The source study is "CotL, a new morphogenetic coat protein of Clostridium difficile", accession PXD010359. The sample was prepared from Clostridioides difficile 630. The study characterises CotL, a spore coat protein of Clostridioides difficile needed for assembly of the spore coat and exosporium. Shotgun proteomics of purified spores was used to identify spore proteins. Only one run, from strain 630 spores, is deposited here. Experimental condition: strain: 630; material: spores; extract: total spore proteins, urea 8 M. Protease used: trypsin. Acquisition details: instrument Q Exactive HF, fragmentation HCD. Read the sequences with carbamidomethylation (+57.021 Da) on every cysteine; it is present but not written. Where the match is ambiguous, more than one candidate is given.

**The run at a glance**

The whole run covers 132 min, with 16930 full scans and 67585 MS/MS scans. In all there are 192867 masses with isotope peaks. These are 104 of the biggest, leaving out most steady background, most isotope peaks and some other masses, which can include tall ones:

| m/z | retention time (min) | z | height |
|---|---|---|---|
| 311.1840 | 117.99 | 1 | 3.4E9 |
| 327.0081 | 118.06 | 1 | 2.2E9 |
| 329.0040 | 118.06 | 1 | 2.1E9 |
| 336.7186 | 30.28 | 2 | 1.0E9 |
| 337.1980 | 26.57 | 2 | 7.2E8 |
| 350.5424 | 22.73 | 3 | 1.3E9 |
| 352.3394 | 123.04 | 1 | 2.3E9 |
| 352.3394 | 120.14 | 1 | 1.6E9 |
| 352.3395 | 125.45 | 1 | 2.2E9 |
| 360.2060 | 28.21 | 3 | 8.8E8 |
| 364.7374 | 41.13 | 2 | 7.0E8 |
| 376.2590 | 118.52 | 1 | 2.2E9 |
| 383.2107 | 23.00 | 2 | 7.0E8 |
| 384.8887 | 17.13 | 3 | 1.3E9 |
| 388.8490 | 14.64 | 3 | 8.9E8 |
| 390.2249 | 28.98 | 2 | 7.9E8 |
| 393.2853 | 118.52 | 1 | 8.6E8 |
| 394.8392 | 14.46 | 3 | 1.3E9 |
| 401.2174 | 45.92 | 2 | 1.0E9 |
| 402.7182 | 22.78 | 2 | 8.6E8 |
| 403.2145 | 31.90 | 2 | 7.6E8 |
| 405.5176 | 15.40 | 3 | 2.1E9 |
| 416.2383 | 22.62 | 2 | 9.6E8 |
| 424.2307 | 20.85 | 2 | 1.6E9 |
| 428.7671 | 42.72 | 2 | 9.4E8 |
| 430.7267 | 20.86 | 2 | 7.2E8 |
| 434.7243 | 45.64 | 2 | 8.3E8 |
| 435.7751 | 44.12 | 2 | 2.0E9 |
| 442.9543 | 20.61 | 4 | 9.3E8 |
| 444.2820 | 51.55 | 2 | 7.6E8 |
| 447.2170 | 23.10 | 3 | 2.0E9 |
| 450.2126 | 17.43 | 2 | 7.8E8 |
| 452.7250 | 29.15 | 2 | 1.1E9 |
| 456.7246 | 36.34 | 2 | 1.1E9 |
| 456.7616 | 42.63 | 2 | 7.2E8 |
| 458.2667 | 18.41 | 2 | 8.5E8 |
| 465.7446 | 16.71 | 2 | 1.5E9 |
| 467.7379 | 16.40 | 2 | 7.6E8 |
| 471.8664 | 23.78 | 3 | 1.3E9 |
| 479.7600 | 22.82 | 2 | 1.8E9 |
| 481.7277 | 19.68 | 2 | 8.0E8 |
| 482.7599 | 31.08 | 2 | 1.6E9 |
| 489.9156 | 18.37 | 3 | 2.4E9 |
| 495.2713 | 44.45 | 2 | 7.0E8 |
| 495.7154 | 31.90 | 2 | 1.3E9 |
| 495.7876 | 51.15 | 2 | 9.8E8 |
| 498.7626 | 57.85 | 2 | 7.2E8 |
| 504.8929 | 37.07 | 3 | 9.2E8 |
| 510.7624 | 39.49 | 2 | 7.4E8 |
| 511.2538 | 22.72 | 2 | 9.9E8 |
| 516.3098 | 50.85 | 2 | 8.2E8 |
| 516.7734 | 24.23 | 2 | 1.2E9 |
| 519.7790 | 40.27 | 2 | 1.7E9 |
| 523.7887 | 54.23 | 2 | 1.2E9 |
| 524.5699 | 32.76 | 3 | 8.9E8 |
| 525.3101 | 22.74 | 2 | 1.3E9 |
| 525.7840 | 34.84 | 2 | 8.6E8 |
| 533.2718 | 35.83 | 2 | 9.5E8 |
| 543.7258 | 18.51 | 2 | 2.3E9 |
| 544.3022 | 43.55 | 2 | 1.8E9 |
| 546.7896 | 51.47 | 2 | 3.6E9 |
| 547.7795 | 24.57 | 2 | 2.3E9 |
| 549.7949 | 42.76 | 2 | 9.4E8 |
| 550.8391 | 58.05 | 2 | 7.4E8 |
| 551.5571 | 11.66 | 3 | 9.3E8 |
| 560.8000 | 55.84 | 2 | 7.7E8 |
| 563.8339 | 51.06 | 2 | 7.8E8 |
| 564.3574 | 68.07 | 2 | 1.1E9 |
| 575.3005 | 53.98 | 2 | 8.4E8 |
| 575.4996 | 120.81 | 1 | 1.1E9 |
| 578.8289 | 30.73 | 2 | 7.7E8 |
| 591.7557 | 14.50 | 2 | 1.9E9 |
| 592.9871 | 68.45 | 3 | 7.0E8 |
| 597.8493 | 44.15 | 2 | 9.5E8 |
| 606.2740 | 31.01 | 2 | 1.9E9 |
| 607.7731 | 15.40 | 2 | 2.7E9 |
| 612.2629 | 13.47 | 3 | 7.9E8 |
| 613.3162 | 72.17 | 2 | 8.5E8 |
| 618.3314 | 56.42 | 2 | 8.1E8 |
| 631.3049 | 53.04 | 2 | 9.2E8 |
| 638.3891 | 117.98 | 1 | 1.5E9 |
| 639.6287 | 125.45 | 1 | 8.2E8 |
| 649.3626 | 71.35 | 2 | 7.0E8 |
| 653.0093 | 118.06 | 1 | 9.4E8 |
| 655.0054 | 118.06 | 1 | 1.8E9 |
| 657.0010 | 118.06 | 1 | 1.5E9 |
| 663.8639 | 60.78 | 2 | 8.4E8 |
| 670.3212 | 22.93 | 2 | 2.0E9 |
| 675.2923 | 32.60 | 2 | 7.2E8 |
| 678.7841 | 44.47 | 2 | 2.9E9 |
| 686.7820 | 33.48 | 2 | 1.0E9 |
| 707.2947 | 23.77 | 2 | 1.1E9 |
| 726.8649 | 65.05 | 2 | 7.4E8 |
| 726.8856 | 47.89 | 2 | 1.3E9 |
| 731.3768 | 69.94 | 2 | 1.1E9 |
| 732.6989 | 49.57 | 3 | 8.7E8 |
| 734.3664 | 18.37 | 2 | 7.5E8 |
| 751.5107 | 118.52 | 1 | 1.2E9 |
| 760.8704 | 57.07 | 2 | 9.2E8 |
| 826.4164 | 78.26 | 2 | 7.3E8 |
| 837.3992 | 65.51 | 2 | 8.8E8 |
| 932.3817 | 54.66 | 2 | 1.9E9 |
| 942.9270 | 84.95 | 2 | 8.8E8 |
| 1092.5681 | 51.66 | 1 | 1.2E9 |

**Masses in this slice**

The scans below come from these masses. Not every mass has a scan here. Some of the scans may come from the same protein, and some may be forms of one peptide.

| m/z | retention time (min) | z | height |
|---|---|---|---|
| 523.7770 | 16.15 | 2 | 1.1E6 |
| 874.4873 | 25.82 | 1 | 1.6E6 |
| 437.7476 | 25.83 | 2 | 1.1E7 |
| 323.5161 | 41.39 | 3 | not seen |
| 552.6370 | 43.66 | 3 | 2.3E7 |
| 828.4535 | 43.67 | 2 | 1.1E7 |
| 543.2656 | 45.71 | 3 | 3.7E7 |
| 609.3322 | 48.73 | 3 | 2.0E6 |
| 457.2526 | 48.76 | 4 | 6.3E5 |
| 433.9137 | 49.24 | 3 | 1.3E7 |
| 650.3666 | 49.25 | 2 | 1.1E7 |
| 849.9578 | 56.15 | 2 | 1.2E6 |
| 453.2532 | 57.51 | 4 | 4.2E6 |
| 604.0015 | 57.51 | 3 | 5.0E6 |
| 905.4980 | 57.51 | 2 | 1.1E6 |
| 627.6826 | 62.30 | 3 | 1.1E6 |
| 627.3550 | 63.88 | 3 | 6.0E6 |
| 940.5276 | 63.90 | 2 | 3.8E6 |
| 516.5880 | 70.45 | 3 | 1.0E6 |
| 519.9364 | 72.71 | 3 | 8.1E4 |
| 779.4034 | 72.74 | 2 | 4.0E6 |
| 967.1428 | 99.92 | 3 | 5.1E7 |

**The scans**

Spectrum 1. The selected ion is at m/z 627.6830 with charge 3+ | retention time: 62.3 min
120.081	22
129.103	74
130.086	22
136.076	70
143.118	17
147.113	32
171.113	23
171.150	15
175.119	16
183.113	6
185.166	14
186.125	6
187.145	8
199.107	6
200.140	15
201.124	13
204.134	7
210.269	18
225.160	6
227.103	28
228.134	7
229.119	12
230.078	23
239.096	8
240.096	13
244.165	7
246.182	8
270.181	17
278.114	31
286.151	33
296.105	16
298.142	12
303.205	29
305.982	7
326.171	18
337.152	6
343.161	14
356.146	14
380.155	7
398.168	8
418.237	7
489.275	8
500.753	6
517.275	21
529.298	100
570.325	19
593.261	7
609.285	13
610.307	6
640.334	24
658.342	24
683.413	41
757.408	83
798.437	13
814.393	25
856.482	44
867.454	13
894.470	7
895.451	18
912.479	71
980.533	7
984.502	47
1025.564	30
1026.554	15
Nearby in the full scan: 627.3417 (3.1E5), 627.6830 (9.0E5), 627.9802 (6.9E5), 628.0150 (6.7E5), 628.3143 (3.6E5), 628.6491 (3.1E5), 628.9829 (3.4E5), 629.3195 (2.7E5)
Fragment annotation: 147.113: y1, 204.134: y2, 303.205: y3, 529.298: y5, 658.342: y6, 757.408: y7, 856.482: y8, 200.140: b2, 570.325: b5, 683.413: b6, 798.437: b7, 912.479: b8, 1025.564: b9, 129.103: y1-H2O, 130.086: y1-NH3, 186.125: y2-H2O, 640.334: y6-H2O, 183.113: b2-NH3, 894.470: b8-H2O, 895.451: b8-NH3, 199.107: int(EP-CO), 201.124: int(IN[Deamidated]-CO), 227.103: int(EP), 228.134: int(NI), 229.119: int(IN[Deamidated]), 230.078: int(N[Deamidated]N), 326.171: int(VEP), 343.161: int(IN[Deamidated]N), 356.146: int(EPE)
Plausible peptides:
#1 KAQELIN[Deamidated]NIVVEPEVGK | 0.95

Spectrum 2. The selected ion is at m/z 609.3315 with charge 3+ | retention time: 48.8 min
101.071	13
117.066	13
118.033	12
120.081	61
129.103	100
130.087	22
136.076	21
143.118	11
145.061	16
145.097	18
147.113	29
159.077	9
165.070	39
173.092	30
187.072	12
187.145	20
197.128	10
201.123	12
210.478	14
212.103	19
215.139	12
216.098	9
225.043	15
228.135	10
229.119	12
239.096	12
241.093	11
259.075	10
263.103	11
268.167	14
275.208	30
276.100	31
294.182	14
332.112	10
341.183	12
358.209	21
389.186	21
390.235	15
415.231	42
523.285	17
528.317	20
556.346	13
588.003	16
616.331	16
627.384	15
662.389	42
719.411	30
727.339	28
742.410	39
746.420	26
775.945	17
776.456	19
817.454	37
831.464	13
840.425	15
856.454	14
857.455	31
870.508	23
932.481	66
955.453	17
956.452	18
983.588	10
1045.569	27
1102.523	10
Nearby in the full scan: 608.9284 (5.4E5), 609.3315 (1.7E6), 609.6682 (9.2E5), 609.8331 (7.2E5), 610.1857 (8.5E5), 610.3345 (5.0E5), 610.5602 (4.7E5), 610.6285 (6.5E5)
Fragment annotation: 147.113: y1, 358.209: y4, 415.231: y5, 528.317: y6, 627.384: y7, 742.410: y8, 870.508: y9, 983.588: y10, 556.346: y11++, 662.389: y13++, 719.411: y14++, 775.945: y15++, 276.100: b2, 389.186: b3, 129.103: y1-H2O, 130.087: y1-NH3, 341.183: y4-NH3, 831.464: y16-NH3++, 212.103: b2-CH4SO, 259.075: b2-NH3, 588.003: precursor-CH4SO+++, 268.167: int(IGP), 101.071: Imm-Q
Plausible peptides:
#1 M[Oxidation]QINPDKIKDVIGPGGK | 0.99

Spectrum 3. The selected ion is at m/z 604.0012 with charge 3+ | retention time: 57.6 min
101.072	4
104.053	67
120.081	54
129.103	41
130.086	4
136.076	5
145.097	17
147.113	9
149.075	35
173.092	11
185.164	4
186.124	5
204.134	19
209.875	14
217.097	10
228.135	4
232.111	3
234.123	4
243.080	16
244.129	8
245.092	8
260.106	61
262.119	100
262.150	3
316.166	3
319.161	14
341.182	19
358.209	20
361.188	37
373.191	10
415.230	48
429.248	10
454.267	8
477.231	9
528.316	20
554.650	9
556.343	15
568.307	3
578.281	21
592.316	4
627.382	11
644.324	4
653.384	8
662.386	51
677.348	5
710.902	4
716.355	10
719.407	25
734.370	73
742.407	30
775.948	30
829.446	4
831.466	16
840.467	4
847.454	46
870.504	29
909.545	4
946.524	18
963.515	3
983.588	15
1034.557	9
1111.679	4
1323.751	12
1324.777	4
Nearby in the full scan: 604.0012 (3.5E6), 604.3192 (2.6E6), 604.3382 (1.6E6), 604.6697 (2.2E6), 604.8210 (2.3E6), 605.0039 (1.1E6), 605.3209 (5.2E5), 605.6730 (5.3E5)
Against scan 2, the neutral mass is about 15.99 Da lighter. Shared peaks include that scan's y7, y8, y9, y10, y11++, y13++, y14++ and y15++. Moved by the same mass: scan 2's b2 to 260.106, b3 to 373.191.
Fragment annotation: 147.113: y1, 204.134: y2, 358.209: y4, 415.230: y5, 528.316: y6, 627.382: y7, 742.407: y8, 870.504: y9, 983.588: y10, 1111.679: y11, 556.343: y11++, 1323.751: y13, 662.386: y13++, 719.407: y14++, 775.948: y15++, 260.106: b2, 373.191: b3, 592.316: b10++, 129.103: y1-H2O, 130.086: y1-NH3, 186.124: y2-H2O, 244.129: y3-NH3, 341.182: y4-NH3, 653.384: y13-H2O++, 831.466: y16-NH3++, 243.080: b2-NH3, 232.111: a2, 228.135: int(IN), 454.267: int(PDKI), 101.072: Imm-Q, 104.053: Imm-M
Plausible peptides:
#1 MQINPDKIKDVIGPGGK | 0.99

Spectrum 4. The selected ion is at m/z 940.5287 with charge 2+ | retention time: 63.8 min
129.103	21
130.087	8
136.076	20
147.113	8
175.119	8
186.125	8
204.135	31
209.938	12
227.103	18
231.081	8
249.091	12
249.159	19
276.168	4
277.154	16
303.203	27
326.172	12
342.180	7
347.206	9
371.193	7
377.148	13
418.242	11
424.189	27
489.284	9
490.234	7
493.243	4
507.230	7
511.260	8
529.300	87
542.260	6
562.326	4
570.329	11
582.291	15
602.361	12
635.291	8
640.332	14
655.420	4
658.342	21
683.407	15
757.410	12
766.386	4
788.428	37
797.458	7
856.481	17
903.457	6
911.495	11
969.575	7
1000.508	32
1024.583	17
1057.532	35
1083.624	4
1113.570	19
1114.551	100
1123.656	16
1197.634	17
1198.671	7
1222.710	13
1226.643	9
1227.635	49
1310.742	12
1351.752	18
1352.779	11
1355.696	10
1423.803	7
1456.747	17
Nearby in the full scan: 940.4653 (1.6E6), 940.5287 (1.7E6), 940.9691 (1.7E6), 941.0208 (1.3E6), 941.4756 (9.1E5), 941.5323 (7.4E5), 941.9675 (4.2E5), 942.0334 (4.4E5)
Against scan 1, the neutral mass is about 0.98 Da lighter. The peaks in common include scan 1's b6, y1, y2, y3, y5, y6, y7 and y8. Shifted by that mass: that scan's b7 to 797.458, b8 to 911.495, b9 to 1024.583.
Fragment annotation: 147.113: y1, 204.135: y2, 303.203: y3, 529.300: y5, 658.342: y6, 757.410: y7, 856.481: y8, 969.575: y9, 1083.624: y10, 1197.634: y11, 1310.742: y12, 1423.803: y13, 570.329: b5, 683.407: b6, 797.458: b7, 911.495: b8, 1024.583: b9, 1123.656: b10, 562.326: b10++, 1222.710: b11, 1351.752: b12, 129.103: y1-H2O, 130.087: y1-NH3, 186.125: y2-H2O, 640.332: y6-H2O, 655.420: a6, 326.172: int(VEP), 342.180: int(INN), 371.193: int(QEL)
Plausible peptides:
#1 KAQELINNIVVEPEVGK | 0.99

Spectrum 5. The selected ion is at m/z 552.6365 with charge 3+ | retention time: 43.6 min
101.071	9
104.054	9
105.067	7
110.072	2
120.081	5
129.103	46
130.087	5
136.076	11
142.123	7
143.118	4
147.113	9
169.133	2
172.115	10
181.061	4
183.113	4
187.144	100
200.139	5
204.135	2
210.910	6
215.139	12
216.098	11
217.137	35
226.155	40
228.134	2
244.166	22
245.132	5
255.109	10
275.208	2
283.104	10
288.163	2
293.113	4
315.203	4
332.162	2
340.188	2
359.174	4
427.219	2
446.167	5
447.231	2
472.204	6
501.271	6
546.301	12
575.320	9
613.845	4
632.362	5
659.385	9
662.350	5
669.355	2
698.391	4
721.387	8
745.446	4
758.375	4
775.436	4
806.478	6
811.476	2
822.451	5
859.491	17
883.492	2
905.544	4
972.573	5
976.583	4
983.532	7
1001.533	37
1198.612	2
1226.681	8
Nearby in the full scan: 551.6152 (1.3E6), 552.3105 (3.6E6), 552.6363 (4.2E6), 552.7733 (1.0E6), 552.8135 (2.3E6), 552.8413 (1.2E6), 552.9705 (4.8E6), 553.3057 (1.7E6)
Fragment annotation: 147.113: y1, 244.166: y2, 315.203: y3, 575.320: y5, 288.163: y5++, 662.350: y6, 775.436: y7, 1001.533: y9, 501.271: y9++, 1226.681: y11, 613.845: y11++, 721.387: y13++, 215.139: b2, 129.103: y1-H2O, 130.087: y1-NH3, 226.155: y2-H2O, 669.355: y12-NH3++, 187.144: a2, 216.098: int(SQ), 332.162: int(PYA), 340.188: int(PEL), 427.219: int(PELS), 101.071: Imm-Q, 136.076: Imm-Y
Plausible peptides:
#1 TISQPKPELSPYAPK | 0.99

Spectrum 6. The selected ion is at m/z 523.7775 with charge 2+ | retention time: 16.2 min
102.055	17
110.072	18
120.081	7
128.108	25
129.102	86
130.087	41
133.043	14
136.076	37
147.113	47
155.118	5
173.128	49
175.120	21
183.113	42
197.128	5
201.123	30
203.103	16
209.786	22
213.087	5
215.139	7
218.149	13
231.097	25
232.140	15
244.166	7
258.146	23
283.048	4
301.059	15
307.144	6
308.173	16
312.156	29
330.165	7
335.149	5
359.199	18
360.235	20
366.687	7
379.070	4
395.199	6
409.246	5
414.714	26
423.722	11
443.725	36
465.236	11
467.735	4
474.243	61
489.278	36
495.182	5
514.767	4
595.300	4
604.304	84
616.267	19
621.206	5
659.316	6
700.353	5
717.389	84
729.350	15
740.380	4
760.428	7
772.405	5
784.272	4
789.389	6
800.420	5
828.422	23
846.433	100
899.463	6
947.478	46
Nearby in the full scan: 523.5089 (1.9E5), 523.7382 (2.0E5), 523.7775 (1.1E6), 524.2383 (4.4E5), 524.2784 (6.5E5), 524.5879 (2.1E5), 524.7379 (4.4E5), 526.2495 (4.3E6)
Fragment annotation: 175.120: y1, 232.140: y2, 360.235: y3, 489.278: y4, 604.304: y5, 717.389: y6, 359.199: y6++, 846.433: y7, 423.722: y7++, 947.478: y8, 474.243: y8++, 201.123: b2, 330.165: b3, 828.422: y7-H2O, 414.714: y7-H2O++, 465.236: y8-H2O++, 183.113: b2-H2O, 312.156: b3-H2O, 173.128: a2, 203.103: int(TE-CO), 213.087: int(TE-H2O), 231.097: int(TE), 258.146: int(EK), 102.055: Imm-E
Plausible peptides:
#1 VTEIDEKGR | 0.99

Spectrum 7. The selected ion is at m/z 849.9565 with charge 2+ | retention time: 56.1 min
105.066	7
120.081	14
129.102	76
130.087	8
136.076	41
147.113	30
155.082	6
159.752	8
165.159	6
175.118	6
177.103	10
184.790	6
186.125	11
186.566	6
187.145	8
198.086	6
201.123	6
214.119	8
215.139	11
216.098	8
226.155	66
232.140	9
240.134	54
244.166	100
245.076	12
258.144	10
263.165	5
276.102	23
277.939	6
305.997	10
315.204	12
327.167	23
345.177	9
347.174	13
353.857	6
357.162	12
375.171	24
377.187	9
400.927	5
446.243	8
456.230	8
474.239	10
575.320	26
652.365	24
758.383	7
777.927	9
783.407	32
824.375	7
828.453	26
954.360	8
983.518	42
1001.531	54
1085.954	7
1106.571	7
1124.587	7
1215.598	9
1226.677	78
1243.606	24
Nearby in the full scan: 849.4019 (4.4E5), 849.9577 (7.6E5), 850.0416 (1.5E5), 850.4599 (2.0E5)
Compared with scan 5, this peptide measures about 43.01 Da heavier. Shared peaks include scan 5's y1, y2, y3, y5, y9 and y11. Moved by the same mass: that scan's b2 to 258.144.
Fragment annotation: 147.113: y1, 244.166: y2, 315.204: y3, 575.320: y5, 1001.531: y9, 1226.677: y11, 777.927: y14++, 258.144: b2, 345.177: b3, 1124.587: b10, 129.102: y1-H2O, 130.087: y1-NH3, 226.155: y2-H2O, 983.518: y9-H2O, 240.134: b2-H2O, 327.167: b3-H2O, 198.086: int(SQ-H2O), 201.123: int(IS), 216.098: int(SQ), 652.365: int(PKPELS), 136.076: Imm-Y
Plausible peptides:
#1 [Carbamyl]-TISQPKPELSPYAPK | 0.90

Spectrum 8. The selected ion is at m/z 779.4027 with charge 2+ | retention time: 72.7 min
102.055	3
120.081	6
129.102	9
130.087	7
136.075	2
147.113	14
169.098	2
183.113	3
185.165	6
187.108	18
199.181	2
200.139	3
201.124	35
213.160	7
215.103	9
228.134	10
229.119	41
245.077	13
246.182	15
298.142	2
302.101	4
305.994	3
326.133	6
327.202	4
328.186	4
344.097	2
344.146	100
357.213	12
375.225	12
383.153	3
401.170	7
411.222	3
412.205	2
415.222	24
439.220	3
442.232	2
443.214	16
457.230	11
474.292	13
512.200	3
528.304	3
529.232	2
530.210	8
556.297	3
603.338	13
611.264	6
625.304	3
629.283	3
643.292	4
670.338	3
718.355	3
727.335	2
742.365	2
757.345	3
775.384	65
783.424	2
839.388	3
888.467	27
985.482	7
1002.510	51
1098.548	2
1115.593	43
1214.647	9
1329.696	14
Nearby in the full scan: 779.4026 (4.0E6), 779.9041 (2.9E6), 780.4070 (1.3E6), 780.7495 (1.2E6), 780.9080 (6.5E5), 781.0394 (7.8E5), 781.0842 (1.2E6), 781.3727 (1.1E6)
Fragment annotation: 147.113: y1, 246.182: y2, 375.225: y3, 474.292: y4, 603.338: y5, 718.355: y6, 775.384: y7, 888.467: y8, 1002.510: y9, 1115.593: y10, 1329.696: y12, 229.119: b2, 344.146: b3, 443.214: b4, 556.297: b5, 670.338: b6, 783.424: b7, 129.102: y1-H2O, 130.087: y1-NH3, 357.213: y3-H2O, 985.482: y9-NH3, 326.133: b3-H2O, 201.124: a2, 415.222: a4, 528.304: a5, 185.165: int(VL-CO), 187.108: int(DV-CO), 200.139: int(LN-CO), 213.160: int(VL), 215.103: int(DV), 228.134: int(LN), 245.077: int(ED), 302.101: int(GDE), 327.202: int(VLN), 328.186: int(DVL), 401.170: int(GDEV), 442.232: int(DVLN), 457.230: int(EDVL), 102.055: Imm-E
Plausible peptides:
#1 VEDVLNIGDEVEVK | 0.99

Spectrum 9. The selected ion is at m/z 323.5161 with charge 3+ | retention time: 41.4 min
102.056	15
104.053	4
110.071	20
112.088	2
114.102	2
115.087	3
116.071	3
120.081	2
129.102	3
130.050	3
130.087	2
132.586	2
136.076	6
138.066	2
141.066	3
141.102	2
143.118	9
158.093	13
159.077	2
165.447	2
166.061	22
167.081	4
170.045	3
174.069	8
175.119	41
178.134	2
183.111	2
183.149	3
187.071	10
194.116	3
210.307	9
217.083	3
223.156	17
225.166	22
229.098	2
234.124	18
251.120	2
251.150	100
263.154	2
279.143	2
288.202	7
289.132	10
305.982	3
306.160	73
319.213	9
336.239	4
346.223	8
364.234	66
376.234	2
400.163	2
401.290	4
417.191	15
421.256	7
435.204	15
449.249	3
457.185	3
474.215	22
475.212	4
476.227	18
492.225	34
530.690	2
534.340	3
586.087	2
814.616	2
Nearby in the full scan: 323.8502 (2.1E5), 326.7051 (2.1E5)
Fragment annotation: 175.119: y1, 306.160: y2, 435.204: y3, 492.225: y4, 251.150: b2, 364.234: b3, 534.340: b5, 158.093: y1-NH3, 289.132: y2-NH3, 417.191: y3-H2O, 474.215: y4-H2O, 346.223: b3-H2O, 223.156: a2, 336.239: a3, 159.077: int(GE-CO), 187.071: int(GE), 421.256: int(HILG), 102.056: Imm-E, 104.053: Imm-M, 110.071: Imm-H, 112.088: Imm-R-NH3
Plausible peptides:
#1 IHILGEMR | 0.99

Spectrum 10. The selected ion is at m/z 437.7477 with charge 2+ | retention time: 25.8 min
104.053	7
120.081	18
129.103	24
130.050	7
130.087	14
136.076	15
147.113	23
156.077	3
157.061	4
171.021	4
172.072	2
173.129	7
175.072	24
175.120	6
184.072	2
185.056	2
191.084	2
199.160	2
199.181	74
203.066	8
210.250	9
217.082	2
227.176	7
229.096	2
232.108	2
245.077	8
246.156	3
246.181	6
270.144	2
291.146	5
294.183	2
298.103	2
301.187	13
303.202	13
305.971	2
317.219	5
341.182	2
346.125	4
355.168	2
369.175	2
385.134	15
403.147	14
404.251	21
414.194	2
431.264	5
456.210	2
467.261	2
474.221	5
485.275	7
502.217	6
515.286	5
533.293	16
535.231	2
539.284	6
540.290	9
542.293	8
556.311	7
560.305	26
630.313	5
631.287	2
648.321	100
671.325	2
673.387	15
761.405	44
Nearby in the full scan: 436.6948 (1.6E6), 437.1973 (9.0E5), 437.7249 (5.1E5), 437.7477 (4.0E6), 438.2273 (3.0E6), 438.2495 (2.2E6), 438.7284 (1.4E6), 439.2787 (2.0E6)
Fragment annotation: 147.113: y1, 246.181: y2, 303.202: y3, 404.251: y4, 533.293: y5, 648.321: y6, 761.405: y7, 227.176: b2, 129.103: y1-H2O, 130.087: y1-NH3, 515.286: y5-H2O, 630.313: y6-H2O, 199.181: a2, 217.082: int(DE-CO), 245.077: int(DE), 346.125: int(DET), 403.147: int(DETG)
Plausible peptides:
#1 IIDETGVK | 0.99

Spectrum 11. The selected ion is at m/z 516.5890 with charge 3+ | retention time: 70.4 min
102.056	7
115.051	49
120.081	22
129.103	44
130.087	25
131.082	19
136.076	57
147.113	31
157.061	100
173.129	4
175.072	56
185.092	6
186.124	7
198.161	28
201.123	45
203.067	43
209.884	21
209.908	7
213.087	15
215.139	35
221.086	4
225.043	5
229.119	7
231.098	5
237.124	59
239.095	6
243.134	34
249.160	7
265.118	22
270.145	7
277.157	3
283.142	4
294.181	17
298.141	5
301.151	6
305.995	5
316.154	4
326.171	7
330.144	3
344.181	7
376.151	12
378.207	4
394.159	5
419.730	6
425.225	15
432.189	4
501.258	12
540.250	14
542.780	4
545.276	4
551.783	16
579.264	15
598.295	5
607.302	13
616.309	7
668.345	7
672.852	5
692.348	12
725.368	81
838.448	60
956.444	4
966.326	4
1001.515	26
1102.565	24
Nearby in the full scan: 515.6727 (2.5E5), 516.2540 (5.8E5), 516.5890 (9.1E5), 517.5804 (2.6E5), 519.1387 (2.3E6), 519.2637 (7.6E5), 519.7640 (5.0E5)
Fragment annotation: none
Plausible peptides: none found

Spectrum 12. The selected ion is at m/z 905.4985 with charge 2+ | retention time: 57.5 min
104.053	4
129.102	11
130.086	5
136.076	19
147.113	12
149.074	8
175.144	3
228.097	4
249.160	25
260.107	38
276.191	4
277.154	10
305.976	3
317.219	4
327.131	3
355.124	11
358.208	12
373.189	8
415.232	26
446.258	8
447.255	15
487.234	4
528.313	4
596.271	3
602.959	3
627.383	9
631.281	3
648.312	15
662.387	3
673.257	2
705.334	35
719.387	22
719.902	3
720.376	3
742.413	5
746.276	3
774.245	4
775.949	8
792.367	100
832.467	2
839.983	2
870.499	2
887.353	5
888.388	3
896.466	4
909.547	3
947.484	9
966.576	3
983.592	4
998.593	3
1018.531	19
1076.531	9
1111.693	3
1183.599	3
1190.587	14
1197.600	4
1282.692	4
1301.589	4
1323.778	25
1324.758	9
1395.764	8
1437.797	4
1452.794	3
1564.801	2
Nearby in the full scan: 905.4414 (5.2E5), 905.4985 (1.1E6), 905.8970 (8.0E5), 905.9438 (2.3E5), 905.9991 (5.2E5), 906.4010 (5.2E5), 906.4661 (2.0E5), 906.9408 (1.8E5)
The same neutral mass as scan 3, in a different charge state and at about the same time. Shared peaks include scan 3's y7, y8, y9, y10, y11, y13, y13++ and y15++.
Fragment annotation: 147.113: y1, 358.208: y4, 415.232: y5, 528.313: y6, 627.383: y7, 742.413: y8, 870.499: y9, 983.592: y10, 1111.693: y11, 1323.778: y13, 662.387: y13++, 1437.797: y14, 775.949: y15++, 839.983: y16++, 260.107: b2, 373.189: b3, 487.234: b4, 1183.599: b10, 1282.692: b11, 1395.764: b12, 1452.794: b13, 129.102: y1-H2O, 130.086: y1-NH3, 966.576: y10-NH3, 327.131: int(NPD), 104.053: Imm-M
Plausible peptides:
#1 MQINPDKIKDVIGPGGK | 0.99

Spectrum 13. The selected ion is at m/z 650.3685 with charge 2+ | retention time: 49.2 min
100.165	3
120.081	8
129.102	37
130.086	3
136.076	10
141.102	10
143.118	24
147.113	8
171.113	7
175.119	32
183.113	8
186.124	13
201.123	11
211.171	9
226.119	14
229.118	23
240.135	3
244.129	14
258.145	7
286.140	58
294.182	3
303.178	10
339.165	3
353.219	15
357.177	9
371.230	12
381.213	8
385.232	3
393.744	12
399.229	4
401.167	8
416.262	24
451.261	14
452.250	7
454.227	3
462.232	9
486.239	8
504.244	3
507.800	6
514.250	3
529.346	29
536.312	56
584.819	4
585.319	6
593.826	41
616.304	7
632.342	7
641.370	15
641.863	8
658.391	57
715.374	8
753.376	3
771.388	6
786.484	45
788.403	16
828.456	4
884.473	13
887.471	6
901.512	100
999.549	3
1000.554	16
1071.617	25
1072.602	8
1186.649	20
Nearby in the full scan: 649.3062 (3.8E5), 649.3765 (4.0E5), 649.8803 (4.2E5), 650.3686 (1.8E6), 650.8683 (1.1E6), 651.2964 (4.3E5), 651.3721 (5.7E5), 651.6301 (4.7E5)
Fragment annotation: 175.119: y1, 303.178: y2, 416.262: y3, 529.346: y4, 658.391: y5, 786.484: y6, 393.744: y6++, 901.512: y7, 451.261: y7++, 507.800: y8++, 1071.617: y9, 536.312: y9++, 1186.649: y10, 593.826: y10++, 229.118: b2, 286.140: b3, 514.250: b5, 771.388: b7, 884.473: b8, 385.232: y6-NH3++, 584.819: y10-H2O++, 381.213: b4-H2O, 753.376: b7-H2O, 201.123: a2, 258.145: a3, 143.118: int(GI-CO), 171.113: int(GI), 244.129: int(DK), 353.219: int(KEI-H2O), 371.230: int(KEI), 401.167: int(DGID)
Plausible peptides:
#1 IDGIDKEILQR | 0.99

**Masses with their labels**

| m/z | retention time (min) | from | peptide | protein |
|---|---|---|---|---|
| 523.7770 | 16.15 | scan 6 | VTEIDEKGR | pnp |
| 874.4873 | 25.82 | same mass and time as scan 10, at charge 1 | IIDETGVK | pnp |
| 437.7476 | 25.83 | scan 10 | IIDETGVK | pnp |
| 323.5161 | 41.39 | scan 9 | IHILGEMR | pnp |
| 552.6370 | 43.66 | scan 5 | TISQPKPELSPYAPK | pnp |
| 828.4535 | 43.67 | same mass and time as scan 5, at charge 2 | TISQPKPELSPYAPK | pnp |
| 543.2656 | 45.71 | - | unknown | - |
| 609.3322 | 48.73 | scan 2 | M[Oxidation]QINPDKIKDVIGPGGK | pnp |
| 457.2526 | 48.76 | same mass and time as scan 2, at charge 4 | M[Oxidation]QINPDKIKDVIGPGGK | pnp |
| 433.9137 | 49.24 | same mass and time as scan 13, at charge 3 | IDGIDKEILQR | pnp |
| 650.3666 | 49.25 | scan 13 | IDGIDKEILQR | pnp |
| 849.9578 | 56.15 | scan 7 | [Carbamyl]-TISQPKPELSPYAPK | pnp |
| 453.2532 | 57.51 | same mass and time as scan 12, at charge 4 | MQINPDKIKDVIGPGGK | pnp |
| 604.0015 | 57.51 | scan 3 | MQINPDKIKDVIGPGGK | pnp |
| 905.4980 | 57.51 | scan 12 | MQINPDKIKDVIGPGGK | pnp |
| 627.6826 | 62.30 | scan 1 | KAQELIN[Deamidated]NIVVEPEVGK | pnp |
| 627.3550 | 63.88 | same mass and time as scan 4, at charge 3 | KAQELINNIVVEPEVGK | pnp |
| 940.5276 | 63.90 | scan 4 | KAQELINNIVVEPEVGK | pnp |
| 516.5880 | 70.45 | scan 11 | unknown | - |
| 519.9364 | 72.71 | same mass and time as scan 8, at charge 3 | VEDVLNIGDEVEVK | pnp |
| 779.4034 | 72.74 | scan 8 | VEDVLNIGDEVEVK | pnp |
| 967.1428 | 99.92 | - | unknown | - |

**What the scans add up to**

- Scans 1, 2, 3, 4, 5, 6, 7, 8, 9, 10, 12 and 13: 8 peptides of Polyribonucleotide nucleotidyltransferase (pnp, Q18BI4). These scans cover residues 513-523, 533-540, 542-556, 560-576, 581-588, 609-625 and 664-686 of its 703 residues.